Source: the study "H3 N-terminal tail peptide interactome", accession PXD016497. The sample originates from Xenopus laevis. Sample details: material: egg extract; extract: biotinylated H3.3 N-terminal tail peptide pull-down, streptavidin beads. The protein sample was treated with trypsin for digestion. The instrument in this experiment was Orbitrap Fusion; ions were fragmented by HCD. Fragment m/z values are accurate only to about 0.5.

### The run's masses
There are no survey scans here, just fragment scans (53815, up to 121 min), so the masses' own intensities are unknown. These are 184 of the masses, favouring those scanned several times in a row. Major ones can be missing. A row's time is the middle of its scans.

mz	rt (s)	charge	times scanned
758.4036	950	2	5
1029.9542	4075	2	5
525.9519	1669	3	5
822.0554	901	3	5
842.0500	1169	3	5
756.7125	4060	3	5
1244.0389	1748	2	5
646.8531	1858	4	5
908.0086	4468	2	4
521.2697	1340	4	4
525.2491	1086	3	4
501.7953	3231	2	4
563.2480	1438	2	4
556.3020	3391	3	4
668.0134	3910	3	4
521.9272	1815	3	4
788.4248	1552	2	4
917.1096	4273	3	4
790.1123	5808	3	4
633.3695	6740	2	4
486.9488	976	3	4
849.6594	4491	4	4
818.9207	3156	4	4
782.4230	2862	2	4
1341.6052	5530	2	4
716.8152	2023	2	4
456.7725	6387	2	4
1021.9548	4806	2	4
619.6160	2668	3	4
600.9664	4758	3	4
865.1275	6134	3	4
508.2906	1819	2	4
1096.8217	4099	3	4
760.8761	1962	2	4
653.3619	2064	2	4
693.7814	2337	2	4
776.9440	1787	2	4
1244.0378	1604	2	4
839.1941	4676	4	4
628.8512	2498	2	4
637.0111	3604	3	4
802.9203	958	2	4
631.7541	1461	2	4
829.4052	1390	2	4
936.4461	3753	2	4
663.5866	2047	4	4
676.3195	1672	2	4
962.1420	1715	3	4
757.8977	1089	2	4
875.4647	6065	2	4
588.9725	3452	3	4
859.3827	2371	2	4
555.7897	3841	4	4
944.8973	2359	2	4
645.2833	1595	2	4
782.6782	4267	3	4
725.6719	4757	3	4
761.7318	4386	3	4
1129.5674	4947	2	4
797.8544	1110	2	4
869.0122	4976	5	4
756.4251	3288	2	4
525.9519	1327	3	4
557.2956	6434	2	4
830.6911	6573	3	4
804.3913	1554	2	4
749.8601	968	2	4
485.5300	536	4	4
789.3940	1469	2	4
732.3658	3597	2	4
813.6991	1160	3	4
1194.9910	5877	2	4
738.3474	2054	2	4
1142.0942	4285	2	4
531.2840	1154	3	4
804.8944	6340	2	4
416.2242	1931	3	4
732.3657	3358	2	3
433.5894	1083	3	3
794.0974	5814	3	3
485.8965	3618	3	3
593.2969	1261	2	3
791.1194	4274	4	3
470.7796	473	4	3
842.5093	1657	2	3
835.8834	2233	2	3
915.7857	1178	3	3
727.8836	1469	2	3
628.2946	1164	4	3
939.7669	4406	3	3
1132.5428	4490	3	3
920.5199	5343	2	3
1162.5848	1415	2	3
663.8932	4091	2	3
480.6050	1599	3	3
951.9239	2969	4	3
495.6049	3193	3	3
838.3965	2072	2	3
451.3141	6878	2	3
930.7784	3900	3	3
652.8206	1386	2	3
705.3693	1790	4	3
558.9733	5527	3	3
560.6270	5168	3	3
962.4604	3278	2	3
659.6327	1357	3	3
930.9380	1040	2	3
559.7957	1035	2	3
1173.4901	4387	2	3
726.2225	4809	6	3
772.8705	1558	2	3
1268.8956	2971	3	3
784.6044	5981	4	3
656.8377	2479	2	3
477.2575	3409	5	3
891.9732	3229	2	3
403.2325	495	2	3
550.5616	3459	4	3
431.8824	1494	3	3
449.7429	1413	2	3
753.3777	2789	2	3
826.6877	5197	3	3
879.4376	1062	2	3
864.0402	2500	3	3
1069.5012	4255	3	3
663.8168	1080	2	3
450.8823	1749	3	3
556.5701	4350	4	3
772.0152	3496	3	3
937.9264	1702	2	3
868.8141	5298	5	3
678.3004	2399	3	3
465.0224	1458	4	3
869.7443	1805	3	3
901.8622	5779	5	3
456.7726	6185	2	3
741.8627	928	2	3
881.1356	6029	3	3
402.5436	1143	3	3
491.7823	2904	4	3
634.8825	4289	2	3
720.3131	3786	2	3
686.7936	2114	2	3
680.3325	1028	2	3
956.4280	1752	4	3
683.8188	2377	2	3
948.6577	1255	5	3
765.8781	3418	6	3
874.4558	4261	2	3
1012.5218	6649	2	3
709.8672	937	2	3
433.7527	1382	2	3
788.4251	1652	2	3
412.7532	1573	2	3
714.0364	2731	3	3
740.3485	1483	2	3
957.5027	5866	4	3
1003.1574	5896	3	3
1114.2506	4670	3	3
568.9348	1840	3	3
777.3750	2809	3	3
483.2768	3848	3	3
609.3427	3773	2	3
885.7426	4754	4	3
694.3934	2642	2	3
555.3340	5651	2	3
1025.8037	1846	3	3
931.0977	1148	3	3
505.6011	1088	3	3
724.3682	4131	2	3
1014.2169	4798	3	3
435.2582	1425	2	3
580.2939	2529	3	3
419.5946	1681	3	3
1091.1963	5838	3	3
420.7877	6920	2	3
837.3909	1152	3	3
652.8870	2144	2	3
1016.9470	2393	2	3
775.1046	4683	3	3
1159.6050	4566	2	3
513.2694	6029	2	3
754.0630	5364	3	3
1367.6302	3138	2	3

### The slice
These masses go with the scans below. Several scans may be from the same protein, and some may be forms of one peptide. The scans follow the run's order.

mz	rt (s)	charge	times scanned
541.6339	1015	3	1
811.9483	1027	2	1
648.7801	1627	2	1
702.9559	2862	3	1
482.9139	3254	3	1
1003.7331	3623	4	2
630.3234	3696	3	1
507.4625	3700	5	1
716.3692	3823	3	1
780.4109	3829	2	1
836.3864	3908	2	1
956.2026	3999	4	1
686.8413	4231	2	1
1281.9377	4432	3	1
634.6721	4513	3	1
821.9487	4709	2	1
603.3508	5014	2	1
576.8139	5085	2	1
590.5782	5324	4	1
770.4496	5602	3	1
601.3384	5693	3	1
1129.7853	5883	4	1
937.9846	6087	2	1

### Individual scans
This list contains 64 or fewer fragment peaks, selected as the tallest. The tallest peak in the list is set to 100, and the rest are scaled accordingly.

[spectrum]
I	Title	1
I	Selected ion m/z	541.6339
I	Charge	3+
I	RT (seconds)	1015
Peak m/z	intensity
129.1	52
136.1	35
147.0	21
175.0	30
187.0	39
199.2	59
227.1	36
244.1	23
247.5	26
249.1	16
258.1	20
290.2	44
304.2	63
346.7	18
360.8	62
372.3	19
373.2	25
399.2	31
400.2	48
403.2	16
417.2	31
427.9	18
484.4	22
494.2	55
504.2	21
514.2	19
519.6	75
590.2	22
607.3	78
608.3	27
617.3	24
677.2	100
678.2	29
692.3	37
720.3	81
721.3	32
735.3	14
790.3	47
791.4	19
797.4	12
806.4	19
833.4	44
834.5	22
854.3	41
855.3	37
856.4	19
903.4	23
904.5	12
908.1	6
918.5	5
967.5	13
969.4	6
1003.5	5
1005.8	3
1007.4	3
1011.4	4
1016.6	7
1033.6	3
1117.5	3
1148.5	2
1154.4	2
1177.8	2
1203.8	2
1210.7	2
Peptide call: ARHEILLISAEQDK (0.99)
Peak annotations: 147.0 is y1; 590.2 is y5; 677.2 is y6; 790.3 is y7; 903.4 is y8; 494.2 is b4; 247.5 is b4^2; 607.3 is b5; 304.2 is b5^2; 720.3 is b6; 360.8 is b6^2; 833.4 is b7; 417.2 is b7^2; 1033.6 is b9; 617.3 is b11^2; 129.1 is y1-H2O; 244.1 is y2-H2O; 373.2 is y3-NH3; 918.5 is a8; 608.3 is b5 iso1; 678.2 is y6 iso1; 721.3 is b6 iso1; 791.4 is y7 iso1; 834.5 is b7 iso1; 904.5 is y8 iso1

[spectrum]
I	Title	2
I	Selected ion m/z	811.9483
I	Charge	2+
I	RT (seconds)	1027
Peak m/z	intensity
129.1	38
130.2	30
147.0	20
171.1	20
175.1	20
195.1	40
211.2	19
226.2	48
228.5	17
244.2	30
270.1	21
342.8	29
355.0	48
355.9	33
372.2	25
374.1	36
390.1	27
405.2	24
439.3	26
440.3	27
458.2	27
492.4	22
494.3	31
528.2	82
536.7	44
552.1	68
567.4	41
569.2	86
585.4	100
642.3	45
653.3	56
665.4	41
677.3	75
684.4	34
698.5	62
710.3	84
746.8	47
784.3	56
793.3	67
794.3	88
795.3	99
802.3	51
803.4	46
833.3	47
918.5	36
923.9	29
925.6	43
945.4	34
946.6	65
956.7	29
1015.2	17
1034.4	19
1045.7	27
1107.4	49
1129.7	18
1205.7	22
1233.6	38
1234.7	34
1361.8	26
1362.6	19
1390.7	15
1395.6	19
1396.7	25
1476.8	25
The same neutral mass as scan 1, in a different charge state and at about the same time. Shared peaks include scan 1's b4, b7, y1 and y6.
Peptide call: ARHEILLISAEQDK (0.99)
Peak annotations: 147.0 is y1; 390.1 is y3; 677.3 is y6; 1129.7 is y10; 1395.6 is y12; 698.5 is y12^2; 494.3 is b4; 833.3 is b7; 946.6 is b8; 1233.6 is b11; 1361.8 is b12; 1476.8 is b13; 129.1 is y1-H2O; 372.2 is y3-H2O; 211.2 is b2-NH3; 1205.7 is a11; 1234.7 is b11 iso1; 1362.6 is b12 iso1

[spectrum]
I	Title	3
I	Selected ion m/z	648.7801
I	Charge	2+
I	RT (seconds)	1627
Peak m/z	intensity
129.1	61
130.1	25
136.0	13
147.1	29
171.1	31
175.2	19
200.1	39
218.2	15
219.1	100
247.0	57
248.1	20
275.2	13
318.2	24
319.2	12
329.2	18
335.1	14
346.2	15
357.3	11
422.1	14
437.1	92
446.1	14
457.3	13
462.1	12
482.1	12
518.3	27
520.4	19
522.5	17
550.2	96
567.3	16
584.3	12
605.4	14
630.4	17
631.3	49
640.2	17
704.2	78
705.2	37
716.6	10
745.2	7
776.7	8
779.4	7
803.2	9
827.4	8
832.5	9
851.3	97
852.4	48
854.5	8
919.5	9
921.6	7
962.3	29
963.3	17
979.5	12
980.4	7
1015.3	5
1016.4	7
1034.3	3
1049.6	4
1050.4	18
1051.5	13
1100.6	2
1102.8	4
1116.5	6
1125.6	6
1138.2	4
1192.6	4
Peptide call: DMAQFGEGDQAK (0.99)
Peak annotations: 147.1 is y1; 218.2 is y2; 346.2 is y3; 518.3 is y5; 704.2 is y7; 851.3 is y8; 979.5 is y9; 1050.4 is y10; 247.0 is b2; 318.2 is b3; 446.1 is b4; 779.4 is b7; 129.1 is y1-H2O; 200.1 is y2-H2O; 329.2 is y3-NH3; 962.3 is y9-NH3; 219.1 is a2; 705.2 is y7 iso1; 852.4 is y8 iso1; 963.3 is y9-NH3 iso1; 980.4 is y9 iso1; 1051.5 is y10 iso1

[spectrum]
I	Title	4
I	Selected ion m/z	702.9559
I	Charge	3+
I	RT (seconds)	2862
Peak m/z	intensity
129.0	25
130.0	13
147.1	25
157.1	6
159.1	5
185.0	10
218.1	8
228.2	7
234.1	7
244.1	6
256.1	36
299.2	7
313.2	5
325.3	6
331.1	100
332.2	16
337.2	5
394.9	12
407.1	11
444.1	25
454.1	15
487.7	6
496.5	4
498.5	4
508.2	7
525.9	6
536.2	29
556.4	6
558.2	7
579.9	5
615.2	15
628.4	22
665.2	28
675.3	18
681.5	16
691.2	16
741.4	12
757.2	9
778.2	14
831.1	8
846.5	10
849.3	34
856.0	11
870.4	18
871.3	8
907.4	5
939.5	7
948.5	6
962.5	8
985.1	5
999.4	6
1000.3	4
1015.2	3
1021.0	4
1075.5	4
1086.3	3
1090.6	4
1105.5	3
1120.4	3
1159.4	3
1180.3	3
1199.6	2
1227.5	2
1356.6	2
Peptide call: no confident match

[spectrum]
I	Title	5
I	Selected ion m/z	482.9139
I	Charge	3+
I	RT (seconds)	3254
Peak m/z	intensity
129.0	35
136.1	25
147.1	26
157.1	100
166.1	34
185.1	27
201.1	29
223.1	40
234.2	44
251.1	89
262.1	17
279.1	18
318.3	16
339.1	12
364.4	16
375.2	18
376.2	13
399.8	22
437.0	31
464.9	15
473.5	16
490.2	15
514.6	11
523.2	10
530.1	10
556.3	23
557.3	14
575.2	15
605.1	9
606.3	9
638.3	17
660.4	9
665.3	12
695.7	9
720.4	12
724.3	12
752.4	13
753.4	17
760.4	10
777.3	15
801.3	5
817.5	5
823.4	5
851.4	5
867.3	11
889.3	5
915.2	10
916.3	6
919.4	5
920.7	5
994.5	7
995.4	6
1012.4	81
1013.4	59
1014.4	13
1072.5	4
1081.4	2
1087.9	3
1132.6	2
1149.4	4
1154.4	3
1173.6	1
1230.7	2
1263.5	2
Peptide call: ALLHPYFDDLDK (0.99)
Peak annotations: 147.1 is y1; 262.1 is y2; 375.2 is y3; 490.2 is y4; 605.1 is y5; 752.4 is y6; 1012.4 is y8; 1149.4 is y9; 575.2 is y9^2; 185.1 is b2; 1072.5 is b9; 339.1 is b6-H2O^2; 157.1 is a2; 136.1 is imm. Y; 1013.4 is y8 iso1

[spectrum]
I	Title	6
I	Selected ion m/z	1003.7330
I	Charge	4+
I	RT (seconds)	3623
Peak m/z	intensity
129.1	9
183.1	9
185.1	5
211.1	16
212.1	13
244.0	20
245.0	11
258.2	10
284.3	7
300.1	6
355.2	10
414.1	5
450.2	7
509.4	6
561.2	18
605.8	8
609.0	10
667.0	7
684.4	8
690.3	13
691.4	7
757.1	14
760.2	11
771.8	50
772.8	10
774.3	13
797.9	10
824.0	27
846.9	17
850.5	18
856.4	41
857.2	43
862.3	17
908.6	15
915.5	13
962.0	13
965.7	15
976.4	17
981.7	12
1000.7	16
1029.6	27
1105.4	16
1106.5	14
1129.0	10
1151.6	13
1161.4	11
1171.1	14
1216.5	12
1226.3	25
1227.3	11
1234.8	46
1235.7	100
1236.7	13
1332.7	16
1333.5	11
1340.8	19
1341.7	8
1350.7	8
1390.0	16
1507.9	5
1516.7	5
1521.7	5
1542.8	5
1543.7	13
Peptide call: EFGVQIKFPDREEKPEGAPNAEPLVQENGDEGMEPK picked at isotope +1 (0.55); alternatively EFGVQIKFPDREEKPEGAPN[Deamidated]AEPLVQENGDEGMEPK (0.25)
A deamidated peptide is hard to tell from a heavier isotope of the unmodified one.
Peak annotations, taking the likeliest candidate: 244.0 is y2; 690.3 is y6; 862.3 is y8; 976.4 is y9; 1105.4 is y10; 1332.7 is y12; 667.0 is y12^2; 1542.8 is y14; 771.8 is y14^2; 965.7 is b16^2; 1029.6 is b18^2; 757.1 is b20^3; 1234.8 is b22^2; 824.0 is b22^3; 856.4 is b23^3; 1390.0 is b25^2; 129.1 is y1-H2O; 355.2 is y3-H2O; 1216.5 is y11-NH3; 1226.3 is b22-H2O^2; 561.2 is y5 or b5; 1161.4 is b10 or b21-H2O^2; 691.4 is y6 iso1; 1333.5 is y12 iso1

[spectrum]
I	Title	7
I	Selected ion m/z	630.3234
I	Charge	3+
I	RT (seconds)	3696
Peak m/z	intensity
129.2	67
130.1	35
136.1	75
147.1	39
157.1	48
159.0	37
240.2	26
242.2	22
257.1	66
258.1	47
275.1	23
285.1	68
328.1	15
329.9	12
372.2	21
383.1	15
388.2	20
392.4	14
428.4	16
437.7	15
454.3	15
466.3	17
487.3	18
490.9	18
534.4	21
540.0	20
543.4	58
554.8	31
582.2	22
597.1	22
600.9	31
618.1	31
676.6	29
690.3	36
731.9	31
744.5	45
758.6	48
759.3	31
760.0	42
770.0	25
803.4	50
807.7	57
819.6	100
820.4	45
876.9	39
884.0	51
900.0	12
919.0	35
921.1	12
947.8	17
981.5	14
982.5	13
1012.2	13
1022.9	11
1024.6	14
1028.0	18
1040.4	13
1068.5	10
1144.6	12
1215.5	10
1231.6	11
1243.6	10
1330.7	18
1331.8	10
Peptide call: HFSPADAERVLEYVQK (0.99)
Peak annotations: 147.1 is y1; 275.1 is y2; 618.1 is y10^2; 759.3 is y13^2; 876.9 is y15^2; 285.1 is b2; 372.2 is b3; 328.1 is b6^2; 428.4 is b8^2; 758.6 is b13^2; 807.7 is b14^2; 129.2 is y1-H2O; 257.1 is a2 or y2-H2O; 136.1 is imm. Y

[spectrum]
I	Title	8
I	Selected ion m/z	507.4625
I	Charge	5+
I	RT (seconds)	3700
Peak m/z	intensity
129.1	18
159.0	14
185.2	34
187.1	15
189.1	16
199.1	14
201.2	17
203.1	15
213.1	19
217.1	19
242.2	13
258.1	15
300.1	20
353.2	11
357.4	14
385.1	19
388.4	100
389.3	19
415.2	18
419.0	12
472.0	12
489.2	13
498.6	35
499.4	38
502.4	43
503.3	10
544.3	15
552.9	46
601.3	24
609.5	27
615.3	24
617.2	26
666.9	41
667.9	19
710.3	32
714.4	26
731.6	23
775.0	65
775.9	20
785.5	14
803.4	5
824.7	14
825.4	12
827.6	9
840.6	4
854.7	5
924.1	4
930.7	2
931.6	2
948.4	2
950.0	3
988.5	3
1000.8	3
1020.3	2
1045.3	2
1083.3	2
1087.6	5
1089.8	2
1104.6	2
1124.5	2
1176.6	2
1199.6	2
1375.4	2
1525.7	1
Peptide call: IVGDLEQMVSEDITLDHRVHAR (0.99)
Peak annotations: 388.4 is y6^2; 502.4 is y8^2; 1104.6 is y9; 552.9 is y9^2; 609.5 is y10^2; 666.9 is y11^2; 731.6 is y12^2; 775.0 is y13^2; 824.7 is y14^2; 213.1 is b2; 385.1 is b4; 498.6 is b5; 601.3 is b11^2; 948.4 is b17^2; 1087.6 is y9-NH3; 185.2 is a2; 242.2 is a3

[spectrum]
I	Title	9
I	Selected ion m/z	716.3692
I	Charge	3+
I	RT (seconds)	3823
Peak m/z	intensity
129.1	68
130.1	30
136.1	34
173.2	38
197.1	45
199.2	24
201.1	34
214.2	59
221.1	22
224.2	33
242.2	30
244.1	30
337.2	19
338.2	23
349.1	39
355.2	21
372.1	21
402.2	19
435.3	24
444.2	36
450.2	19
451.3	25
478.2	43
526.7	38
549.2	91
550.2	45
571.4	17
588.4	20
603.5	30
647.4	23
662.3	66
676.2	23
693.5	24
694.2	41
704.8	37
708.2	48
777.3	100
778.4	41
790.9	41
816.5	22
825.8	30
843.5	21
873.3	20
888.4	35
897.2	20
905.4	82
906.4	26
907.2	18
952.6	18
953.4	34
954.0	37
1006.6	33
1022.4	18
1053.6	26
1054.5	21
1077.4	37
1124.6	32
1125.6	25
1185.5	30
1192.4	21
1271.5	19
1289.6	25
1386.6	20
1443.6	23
Peptide call: QLIIVHGPPDATQDLAEACR (0.99)
Peak annotations: 349.1 is y3; 478.2 is y4; 549.2 is y5; 662.3 is y6; 777.3 is y7; 905.4 is y8; 1006.6 is y9; 1077.4 is y10; 1192.4 is y11; 1289.6 is y12; 1386.6 is y13; 694.2 is y13^2; 1443.6 is y14; 790.9 is y15^2; 897.2 is y17^2; 953.4 is y18^2; 242.2 is b2; 355.2 is b3; 571.4 is b11^2; 337.2 is b3-H2O; 338.2 is b3-NH3; 450.2 is b4-H2O; 451.3 is b4-NH3; 1053.6 is b10-NH3; 214.2 is a2; 550.2 is y5 iso1; 778.4 is y7 iso1; 906.4 is y8 iso1; 1054.5 is b10-NH3 iso1

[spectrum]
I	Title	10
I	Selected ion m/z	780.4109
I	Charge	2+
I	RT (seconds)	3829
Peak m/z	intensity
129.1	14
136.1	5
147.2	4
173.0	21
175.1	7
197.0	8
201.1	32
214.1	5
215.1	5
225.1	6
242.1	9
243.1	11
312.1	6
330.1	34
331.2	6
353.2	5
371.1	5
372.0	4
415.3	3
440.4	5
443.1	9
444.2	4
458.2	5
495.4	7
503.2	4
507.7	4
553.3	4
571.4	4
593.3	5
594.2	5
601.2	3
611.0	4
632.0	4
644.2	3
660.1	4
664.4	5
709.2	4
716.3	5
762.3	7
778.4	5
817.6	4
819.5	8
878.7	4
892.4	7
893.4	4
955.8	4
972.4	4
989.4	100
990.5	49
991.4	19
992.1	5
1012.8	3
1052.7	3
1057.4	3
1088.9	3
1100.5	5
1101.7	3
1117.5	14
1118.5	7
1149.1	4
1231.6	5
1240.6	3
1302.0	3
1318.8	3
Peptide call: SLELQPNNASAFLR (0.99)
Peak annotations: 175.1 is y1; 593.3 is y5; 664.4 is y6; 778.4 is y7; 892.4 is y8; 989.4 is y9; 495.4 is y9^2; 1117.5 is y10; 201.1 is b2; 330.1 is b3; 443.1 is b4; 571.4 is b5; 972.4 is y9-NH3; 1100.5 is y10-NH3; 312.1 is b3-H2O; 553.3 is b5-H2O; 173.0 is a2; 415.3 is a4; 893.4 is y8 iso1; 990.5 is y9 iso1; 1101.7 is y10-NH3 iso1; 1118.5 is y10 iso1

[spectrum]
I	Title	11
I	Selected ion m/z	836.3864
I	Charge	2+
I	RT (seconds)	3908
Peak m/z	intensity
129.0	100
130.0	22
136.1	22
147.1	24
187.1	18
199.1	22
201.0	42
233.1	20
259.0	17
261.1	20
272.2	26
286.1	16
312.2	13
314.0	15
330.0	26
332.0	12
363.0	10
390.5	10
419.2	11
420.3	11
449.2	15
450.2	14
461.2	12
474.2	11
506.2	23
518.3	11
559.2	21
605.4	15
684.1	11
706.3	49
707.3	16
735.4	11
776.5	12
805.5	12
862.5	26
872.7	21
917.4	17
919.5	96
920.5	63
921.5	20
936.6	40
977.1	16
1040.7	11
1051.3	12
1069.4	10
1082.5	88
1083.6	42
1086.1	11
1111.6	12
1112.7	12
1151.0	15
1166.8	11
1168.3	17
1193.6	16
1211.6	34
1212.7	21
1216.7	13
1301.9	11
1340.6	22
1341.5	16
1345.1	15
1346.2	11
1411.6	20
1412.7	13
Peptide call: EMAEEYGGVTVSFPR (0.99)
Peak annotations: 272.2 is y2; 419.2 is y3; 506.2 is y4; 605.4 is y5; 706.3 is y6; 805.5 is y7; 862.5 is y8; 919.5 is y9; 1082.5 is y10; 1211.6 is y11; 1340.6 is y12; 1411.6 is y13; 261.1 is b2; 332.0 is b3; 461.2 is b4; 1193.6 is y11-H2O; 314.0 is b3-H2O; 233.1 is a2; 136.1 is imm. Y; 707.3 is y6 iso1; 920.5 is y9 iso1; 1083.6 is y10 iso1; 1212.7 is y11 iso1; 1341.5 is y12 iso1; 1412.7 is y13 iso1

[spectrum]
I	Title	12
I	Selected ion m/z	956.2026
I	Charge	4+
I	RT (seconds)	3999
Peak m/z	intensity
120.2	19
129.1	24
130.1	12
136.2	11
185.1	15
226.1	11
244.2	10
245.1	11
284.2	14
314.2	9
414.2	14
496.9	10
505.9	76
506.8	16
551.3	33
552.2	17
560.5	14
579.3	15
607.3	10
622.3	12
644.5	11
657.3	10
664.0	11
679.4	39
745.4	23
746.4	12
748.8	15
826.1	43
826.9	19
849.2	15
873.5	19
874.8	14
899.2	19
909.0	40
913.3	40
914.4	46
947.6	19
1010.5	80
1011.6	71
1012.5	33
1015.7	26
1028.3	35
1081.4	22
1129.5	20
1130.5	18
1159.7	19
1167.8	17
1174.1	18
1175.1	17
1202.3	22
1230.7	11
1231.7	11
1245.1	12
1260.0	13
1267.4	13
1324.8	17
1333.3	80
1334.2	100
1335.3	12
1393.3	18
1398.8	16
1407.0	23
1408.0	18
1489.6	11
Peptide call: GFVVRDAPWTTGSNEKAPDMSSSEDFPSFGAPVAHK (0.90)
Peak annotations: 284.2 is y2; 551.3 is y5; 622.3 is y6; 679.4 is y7; 826.1 is y8; 913.3 is y9; 1010.5 is y10; 505.9 is y10^2; 579.3 is y11^2; 745.4 is b7; 1028.3 is b9; 1129.5 is b10; 1230.7 is b11; 644.5 is b12^2; 873.5 is b16^2; 909.0 is b17^2; 1333.3 is b25^2; 1407.0 is b26^2; 129.1 is y1-H2O; 657.3 is b6-NH3; 1489.6 is b28-H2O^2; 1167.8 is y22^2 or b22^2; 120.2 is imm. F; 746.4 is b7 iso1; 826.9 is y8 iso1; 1130.5 is b10 iso1

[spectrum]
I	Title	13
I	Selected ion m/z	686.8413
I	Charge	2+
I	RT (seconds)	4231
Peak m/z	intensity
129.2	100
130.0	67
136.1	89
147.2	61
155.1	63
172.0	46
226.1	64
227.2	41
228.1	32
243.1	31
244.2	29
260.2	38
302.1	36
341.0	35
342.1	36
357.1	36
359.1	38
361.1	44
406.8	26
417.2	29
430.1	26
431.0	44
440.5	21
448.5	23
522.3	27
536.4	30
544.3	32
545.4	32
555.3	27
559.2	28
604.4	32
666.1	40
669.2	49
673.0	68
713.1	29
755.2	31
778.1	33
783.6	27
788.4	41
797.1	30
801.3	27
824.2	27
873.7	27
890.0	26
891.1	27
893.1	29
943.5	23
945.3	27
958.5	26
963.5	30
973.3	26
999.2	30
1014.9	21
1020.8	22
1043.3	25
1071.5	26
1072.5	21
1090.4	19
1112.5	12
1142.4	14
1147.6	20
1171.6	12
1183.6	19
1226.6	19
Peptide call: no peptide assigned

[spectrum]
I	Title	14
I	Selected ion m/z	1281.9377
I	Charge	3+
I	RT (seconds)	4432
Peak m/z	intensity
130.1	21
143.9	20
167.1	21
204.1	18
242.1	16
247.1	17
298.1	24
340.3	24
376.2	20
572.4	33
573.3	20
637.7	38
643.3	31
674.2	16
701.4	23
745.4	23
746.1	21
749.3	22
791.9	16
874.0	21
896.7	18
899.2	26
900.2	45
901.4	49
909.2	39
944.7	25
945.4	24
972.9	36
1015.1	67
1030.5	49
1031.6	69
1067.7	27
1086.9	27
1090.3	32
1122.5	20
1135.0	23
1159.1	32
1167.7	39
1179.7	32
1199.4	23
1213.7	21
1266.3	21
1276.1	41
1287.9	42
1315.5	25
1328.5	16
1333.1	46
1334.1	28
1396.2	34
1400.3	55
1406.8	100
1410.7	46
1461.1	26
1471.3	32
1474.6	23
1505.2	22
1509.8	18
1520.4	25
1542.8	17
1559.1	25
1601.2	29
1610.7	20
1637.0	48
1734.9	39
Peptide call: GFVVRDAPWTTGSNEKAPDMSSSEDFPSFGAPVTQK picked at isotope +1 (0.85)
Peak annotations: 376.2 is y3; 572.4 is y5; 643.3 is y6; 1031.6 is y10; 1509.8 is y14; 674.2 is b6; 745.4 is b7; 1287.9 is b12; 909.2 is b17^2; 1015.1 is b19^2; 1167.7 is b22^2; 1333.1 is b25^2; 1406.8 is b26^2; 1601.2 is b30^2; 1067.7 is b30^3; 130.1 is y1-NH3; 1213.7 is b11-NH3 or y34^3

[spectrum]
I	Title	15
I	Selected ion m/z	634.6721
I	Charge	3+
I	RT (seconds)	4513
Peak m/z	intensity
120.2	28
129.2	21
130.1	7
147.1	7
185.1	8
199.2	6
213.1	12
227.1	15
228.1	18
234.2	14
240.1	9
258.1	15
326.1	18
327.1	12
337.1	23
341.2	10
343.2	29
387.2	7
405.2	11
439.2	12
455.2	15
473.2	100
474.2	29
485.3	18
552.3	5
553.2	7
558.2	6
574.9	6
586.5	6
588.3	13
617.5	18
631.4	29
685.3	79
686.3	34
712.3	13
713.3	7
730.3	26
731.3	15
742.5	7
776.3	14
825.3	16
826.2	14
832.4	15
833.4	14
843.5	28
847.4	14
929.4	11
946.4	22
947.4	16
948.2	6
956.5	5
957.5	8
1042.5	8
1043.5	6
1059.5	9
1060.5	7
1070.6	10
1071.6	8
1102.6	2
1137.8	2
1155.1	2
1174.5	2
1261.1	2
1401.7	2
Peptide call: EKFPEVIINFPDPTQK (0.99)
Peak annotations: 147.1 is y1; 473.2 is y4; 588.3 is y5; 685.3 is y6; 343.2 is y6^2; 832.4 is y7; 946.4 is y8; 1059.5 is y9; 258.1 is b2; 405.2 is b3; 730.3 is b6; 843.5 is b7; 956.5 is b8; 1070.6 is b9; 455.2 is y4-H2O; 929.4 is y8-NH3; 240.1 is b2-H2O; 387.2 is b3-H2O; 485.3 is b4-NH3; 712.3 is b6-H2O; 825.3 is b7-H2O; 474.2 is y4 iso1; 686.3 is y6 iso1; 731.3 is b6 iso1; 947.4 is y8 iso1; 1060.5 is y9 iso1; 1071.6 is b9 iso1

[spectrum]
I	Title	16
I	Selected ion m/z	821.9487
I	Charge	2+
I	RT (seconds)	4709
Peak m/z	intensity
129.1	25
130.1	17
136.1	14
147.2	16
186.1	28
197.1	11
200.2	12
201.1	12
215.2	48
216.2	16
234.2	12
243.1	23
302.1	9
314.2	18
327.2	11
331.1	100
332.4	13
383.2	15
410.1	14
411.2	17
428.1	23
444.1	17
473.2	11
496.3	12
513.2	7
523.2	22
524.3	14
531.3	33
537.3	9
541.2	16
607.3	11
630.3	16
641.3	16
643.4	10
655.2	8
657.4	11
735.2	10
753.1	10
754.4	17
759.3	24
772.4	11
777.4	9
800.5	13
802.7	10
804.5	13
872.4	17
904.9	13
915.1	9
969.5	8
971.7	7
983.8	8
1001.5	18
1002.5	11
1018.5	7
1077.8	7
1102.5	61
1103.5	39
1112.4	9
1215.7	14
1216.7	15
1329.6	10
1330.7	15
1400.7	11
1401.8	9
Peptide call: ELANITELEVSIPSK (0.99)
Peak annotations: 147.2 is y1; 234.2 is y2; 331.1 is y3; 444.1 is y4; 531.3 is y5; 630.3 is y6; 759.3 is y7; 872.4 is y8; 1001.5 is y9; 1102.5 is y10; 1215.7 is y11; 1329.6 is y12; 1400.7 is y13; 243.1 is b2; 314.2 is b3; 428.1 is b4; 541.2 is b5; 1112.4 is b10; 129.1 is y1-H2O; 410.1 is b4-H2O; 411.2 is b4-NH3; 523.2 is b5-H2O; 754.4 is b7-NH3; 215.2 is a2; 1002.5 is y9 iso1; 1103.5 is y10 iso1; 1401.8 is y13 iso1

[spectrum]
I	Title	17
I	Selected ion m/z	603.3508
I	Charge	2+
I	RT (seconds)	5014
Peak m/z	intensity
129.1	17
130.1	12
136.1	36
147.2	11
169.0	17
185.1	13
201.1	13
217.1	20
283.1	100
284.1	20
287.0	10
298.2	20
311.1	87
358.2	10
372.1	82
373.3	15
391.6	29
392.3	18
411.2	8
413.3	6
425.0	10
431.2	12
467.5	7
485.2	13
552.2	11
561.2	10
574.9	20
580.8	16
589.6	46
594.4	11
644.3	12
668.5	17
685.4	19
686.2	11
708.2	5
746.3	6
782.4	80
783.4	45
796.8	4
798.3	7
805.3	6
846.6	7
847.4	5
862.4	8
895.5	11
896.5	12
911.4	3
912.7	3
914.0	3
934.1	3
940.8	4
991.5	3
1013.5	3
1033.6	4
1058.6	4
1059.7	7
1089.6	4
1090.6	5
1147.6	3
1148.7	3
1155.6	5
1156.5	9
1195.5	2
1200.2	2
Peptide call: FYLPSLLPGAK (0.99)
Peak annotations: 147.2 is y1; 372.1 is y4; 485.2 is y5; 685.4 is y7; 782.4 is y8; 895.5 is y9; 1058.6 is y10; 311.1 is b2; 1059.7 is b10; 129.1 is y1-H2O; 201.1 is y2-NH3; 283.1 is a2; 594.4 is p-H2O^2; 136.1 is imm. Y; 373.3 is y4 iso1; 686.2 is y7 iso1; 783.4 is y8 iso1

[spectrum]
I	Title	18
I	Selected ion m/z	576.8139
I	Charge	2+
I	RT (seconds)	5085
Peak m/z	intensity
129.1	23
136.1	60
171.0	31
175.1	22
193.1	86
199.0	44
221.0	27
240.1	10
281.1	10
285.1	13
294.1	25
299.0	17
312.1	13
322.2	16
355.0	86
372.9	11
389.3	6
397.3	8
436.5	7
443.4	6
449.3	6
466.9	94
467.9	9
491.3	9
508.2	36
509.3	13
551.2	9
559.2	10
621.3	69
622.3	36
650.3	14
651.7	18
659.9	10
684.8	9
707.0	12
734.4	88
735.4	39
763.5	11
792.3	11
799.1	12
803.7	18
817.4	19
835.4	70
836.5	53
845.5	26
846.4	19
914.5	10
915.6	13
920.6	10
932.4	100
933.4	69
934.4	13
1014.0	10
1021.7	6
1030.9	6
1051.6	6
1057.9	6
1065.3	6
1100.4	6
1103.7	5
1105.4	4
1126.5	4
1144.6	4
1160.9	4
Peptide call: GYPTLLWFR (0.99)
Peak annotations: 175.1 is y1; 322.2 is y2; 508.2 is y3; 621.3 is y4; 734.4 is y5; 835.4 is y6; 932.4 is y7; 466.9 is y7^2; 221.0 is b2; 817.4 is y6-H2O; 914.5 is y7-H2O; 193.1 is a2; 136.1 is imm. Y; 509.3 is y3 iso1; 622.3 is y4 iso1; 735.4 is y5 iso1; 933.4 is y7 iso1

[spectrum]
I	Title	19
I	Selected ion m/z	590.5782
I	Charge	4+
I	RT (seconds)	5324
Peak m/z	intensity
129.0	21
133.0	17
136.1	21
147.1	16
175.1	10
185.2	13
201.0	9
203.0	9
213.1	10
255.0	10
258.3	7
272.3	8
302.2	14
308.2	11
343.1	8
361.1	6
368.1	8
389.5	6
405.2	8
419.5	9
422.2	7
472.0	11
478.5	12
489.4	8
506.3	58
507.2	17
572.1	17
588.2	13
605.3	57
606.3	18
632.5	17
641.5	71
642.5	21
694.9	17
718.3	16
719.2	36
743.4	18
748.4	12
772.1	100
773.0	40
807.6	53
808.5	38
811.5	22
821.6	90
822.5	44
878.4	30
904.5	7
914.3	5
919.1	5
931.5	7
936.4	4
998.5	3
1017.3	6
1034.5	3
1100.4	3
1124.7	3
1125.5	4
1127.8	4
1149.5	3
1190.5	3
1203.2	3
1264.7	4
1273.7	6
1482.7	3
Peptide call: RGQVLREIAEEFGGVIVSFPR (0.99)
Peak annotations: 175.1 is y1; 272.3 is y2; 506.3 is y4; 605.3 is y5; 718.3 is y6; 931.5 is y9; 641.5 is b11^2; 743.4 is b13^2; 772.1 is b14^2; 821.6 is b15^2; 878.4 is b16^2; 255.0 is y2-NH3; 588.2 is y5-NH3; 1190.5 is y11-NH3; 1264.7 is b11-NH3; 632.5 is b11-H2O^2; 129.0 is a1; 507.2 is y4 iso1; 606.3 is y5 iso1

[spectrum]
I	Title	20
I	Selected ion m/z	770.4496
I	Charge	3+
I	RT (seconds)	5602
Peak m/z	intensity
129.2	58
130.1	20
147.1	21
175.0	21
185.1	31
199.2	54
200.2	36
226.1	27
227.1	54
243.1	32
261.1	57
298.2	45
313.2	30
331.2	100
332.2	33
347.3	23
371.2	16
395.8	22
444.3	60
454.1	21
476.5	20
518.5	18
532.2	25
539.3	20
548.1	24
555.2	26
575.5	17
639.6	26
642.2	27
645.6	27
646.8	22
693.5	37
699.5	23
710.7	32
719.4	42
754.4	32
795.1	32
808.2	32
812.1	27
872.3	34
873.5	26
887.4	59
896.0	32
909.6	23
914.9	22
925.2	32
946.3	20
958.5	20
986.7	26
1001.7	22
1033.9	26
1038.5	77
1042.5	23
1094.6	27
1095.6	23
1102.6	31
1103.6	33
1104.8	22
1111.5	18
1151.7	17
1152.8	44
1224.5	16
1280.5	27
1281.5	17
Relative to scan 16, the neutral mass is about 666.44 Da heavier. The peaks in common include scan 16's y1, y3, y4, y8 and y10. Moved by the same mass: that scan's b2 to 909.6 (b8 here), b4 to 1094.6 (b10 here).
Peptide call: ILAIQKELANITELEVSIPSK (0.99)
Peak annotations: 147.1 is y1; 331.2 is y3; 444.3 is y4; 872.3 is y8; 1102.6 is y10; 1042.5 is y19^2; 227.1 is b2; 298.2 is b3; 539.3 is b5; 909.6 is b8; 1094.6 is b10; 548.1 is b10^2; 719.4 is b13^2; 1038.5 is b19^2; 313.2 is y3-H2O; 199.2 is a2; 1095.6 is b10 iso1

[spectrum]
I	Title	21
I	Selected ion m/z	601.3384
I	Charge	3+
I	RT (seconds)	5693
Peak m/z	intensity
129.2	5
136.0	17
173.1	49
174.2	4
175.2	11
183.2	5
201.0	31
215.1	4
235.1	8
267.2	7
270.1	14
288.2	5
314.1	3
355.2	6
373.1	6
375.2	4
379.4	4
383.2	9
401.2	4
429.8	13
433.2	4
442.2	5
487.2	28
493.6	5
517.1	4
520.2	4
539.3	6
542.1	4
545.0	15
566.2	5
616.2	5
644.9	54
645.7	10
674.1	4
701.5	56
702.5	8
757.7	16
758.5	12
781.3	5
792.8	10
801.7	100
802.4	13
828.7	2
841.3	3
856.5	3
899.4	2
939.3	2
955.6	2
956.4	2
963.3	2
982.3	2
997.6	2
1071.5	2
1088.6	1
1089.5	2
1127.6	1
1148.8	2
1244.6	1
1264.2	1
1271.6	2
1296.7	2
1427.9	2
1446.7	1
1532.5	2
Peptide call: SLSLLSLDDIERLATR (0.99)
Peak annotations: 175.2 is y1; 616.2 is y5; 429.8 is y7^2; 487.2 is y8^2; 1088.6 is y9; 545.0 is y9^2; 644.9 is y11^2; 701.5 is y12^2; 757.7 is y13^2; 801.7 is y14^2; 201.0 is b2; 288.2 is b3; 401.2 is b4; 442.2 is y4-H2O; 955.6 is y8-H2O; 1071.5 is y9-NH3; 183.2 is b2-H2O; 270.1 is b3-H2O; 383.2 is b4-H2O; 173.1 is a2; 792.8 is y14-H2O^2 or y14-NH3^2

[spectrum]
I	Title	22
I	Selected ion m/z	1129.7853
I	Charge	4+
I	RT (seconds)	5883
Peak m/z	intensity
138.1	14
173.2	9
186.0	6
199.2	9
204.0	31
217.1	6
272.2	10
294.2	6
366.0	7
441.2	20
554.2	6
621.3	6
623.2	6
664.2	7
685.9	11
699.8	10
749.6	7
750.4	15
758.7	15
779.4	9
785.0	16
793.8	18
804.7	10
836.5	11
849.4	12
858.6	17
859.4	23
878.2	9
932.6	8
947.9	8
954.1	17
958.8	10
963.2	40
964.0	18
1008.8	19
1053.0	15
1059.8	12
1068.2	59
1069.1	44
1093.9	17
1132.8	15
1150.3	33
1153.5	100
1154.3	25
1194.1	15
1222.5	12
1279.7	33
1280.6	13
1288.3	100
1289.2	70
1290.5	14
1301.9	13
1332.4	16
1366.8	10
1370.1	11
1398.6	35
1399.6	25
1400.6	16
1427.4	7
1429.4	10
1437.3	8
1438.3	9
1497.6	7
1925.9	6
Peptide call: SLFGDDDKEFSEESEIIPTLEPLPSNEVPGHQSVFMNEPR (0.90)
Peak annotations: 272.2 is y2; 554.2 is y9^2; 623.2 is y10^2; 1398.6 is y12; 699.8 is y12^2; 1497.6 is y13; 963.2 is y17^2; 1068.2 is y19^2; 1132.8 is y20^2; 1288.3 is y23^2; 859.4 is y23^3; 878.2 is b8; 621.3 is b11^2; 685.9 is b12^2; 793.8 is b14^2; 858.6 is b15^2; 173.2 is a2; 750.4 is b13^2 or b7; 1399.6 is y12 iso1

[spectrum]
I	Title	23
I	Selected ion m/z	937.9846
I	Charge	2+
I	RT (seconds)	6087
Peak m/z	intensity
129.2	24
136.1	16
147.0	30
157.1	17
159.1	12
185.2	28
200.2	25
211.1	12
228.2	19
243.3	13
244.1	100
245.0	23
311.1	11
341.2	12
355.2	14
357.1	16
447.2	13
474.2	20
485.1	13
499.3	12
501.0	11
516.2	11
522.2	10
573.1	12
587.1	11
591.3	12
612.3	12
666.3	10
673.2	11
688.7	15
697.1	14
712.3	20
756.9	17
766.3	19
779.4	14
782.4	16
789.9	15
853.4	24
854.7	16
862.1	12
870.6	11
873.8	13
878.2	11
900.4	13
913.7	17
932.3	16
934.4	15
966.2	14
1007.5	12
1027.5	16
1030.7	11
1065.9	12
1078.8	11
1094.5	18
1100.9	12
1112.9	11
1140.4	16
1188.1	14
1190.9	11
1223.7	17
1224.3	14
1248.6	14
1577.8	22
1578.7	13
Peptide call: ALIPAWEQLAASFQDSK (0.99)
Peak annotations: 147.0 is y1; 782.4 is y7; 853.4 is y8; 1094.5 is y10; 1223.7 is y11; 612.3 is y11^2; 1577.8 is y14; 185.2 is b2; 129.2 is y1-H2O; 157.1 is a2; 159.1 is imm. W; 1578.7 is y14 iso1

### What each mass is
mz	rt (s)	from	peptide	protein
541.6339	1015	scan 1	ARHEILLISAEQDK	hdlbp.L
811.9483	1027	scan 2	ARHEILLISAEQDK	hdlbp.L
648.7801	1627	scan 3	DMAQFGEGDQAK	a variant or close relative of hdlbp.L
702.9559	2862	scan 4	unassigned	-
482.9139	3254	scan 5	ALLHPYFDDLDK	cdk1-a
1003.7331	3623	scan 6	EFGVQIKFPDREEKPEGAPNAEPLVQENGDEGMEPK picked at isotope +1 (uncertain)	hdlbp.L, if the peptide is right
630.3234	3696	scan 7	HFSPADAERVLEYVQK	Ubiquitin-like domain-containing protein (A0A974H5N2)
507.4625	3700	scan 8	IVGDLEQMVSEDITLDHRVHAR	hdlbp.L
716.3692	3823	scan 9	QLIIVHGPPDATQDLAEACR	cpsf2
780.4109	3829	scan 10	SLELQPNNASAFLR	sugt1.L
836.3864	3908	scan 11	EMAEEYGGVTVSFPR	a variant or close relative of hdlbp.L
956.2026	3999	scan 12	GFVVRDAPWTTGSNEKAPDMSSSEDFPSFGAPVAHK	a variant or close relative of hdlbp.L
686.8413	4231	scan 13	unassigned	-
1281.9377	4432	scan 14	GFVVRDAPWTTGSNEKAPDMSSSEDFPSFGAPVTQK picked at isotope +1	hdlbp.L
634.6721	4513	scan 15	EKFPEVIINFPDPTQK	hdlbp.L
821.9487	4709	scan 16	ELANITELEVSIPSK	hdlbp.L
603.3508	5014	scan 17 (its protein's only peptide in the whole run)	FYLPSLLPGAK	glt8d1 (rests on one peptide)
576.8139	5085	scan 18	GYPTLLWFR	txndc5.S
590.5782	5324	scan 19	RGQVLREIAEEFGGVIVSFPR	hdlbp.L
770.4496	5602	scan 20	ILAIQKELANITELEVSIPSK	hdlbp.L
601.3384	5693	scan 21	SLSLLSLDDIERLATR	Ubiquitin-like domain-containing protein (A0A974H5N2)
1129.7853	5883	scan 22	SLFGDDDKEFSEESEIIPTLEPLPSNEVPGHQSVFMNEPR	cpsf2
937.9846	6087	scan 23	ALIPAWEQLAASFQDSK	txndc5.S

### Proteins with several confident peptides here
- Scans 1, 2, 3, 8, 11, 12, 14, 15, 16, 19 and 20: 10 peptides of Vigilin (hdlbp.L, A0A1L8GAR0) or of its close relatives. Scan 6 may belong here too.
- Scans 7 and 21: 2 peptides of Ubiquitin-like domain-containing protein (XELAEV_18041690mg, A0A974H5N2). These scans cover residues 97-112 and 117-132 of its 148 residues.
- Scans 9 and 22: 2 peptides of Cleavage and polyadenylation specificity factor subunit 2 (cpsf2, Q9W799). These scans cover residues 560-579 and 682-721 of its 783 residues.
- Scans 18 and 23: 2 peptides of Thioredoxin domain-containing protein 5 (txndc5.S, A0A1L8FS49). These scans cover residues 195-211 and 234-242 of its 404 residues.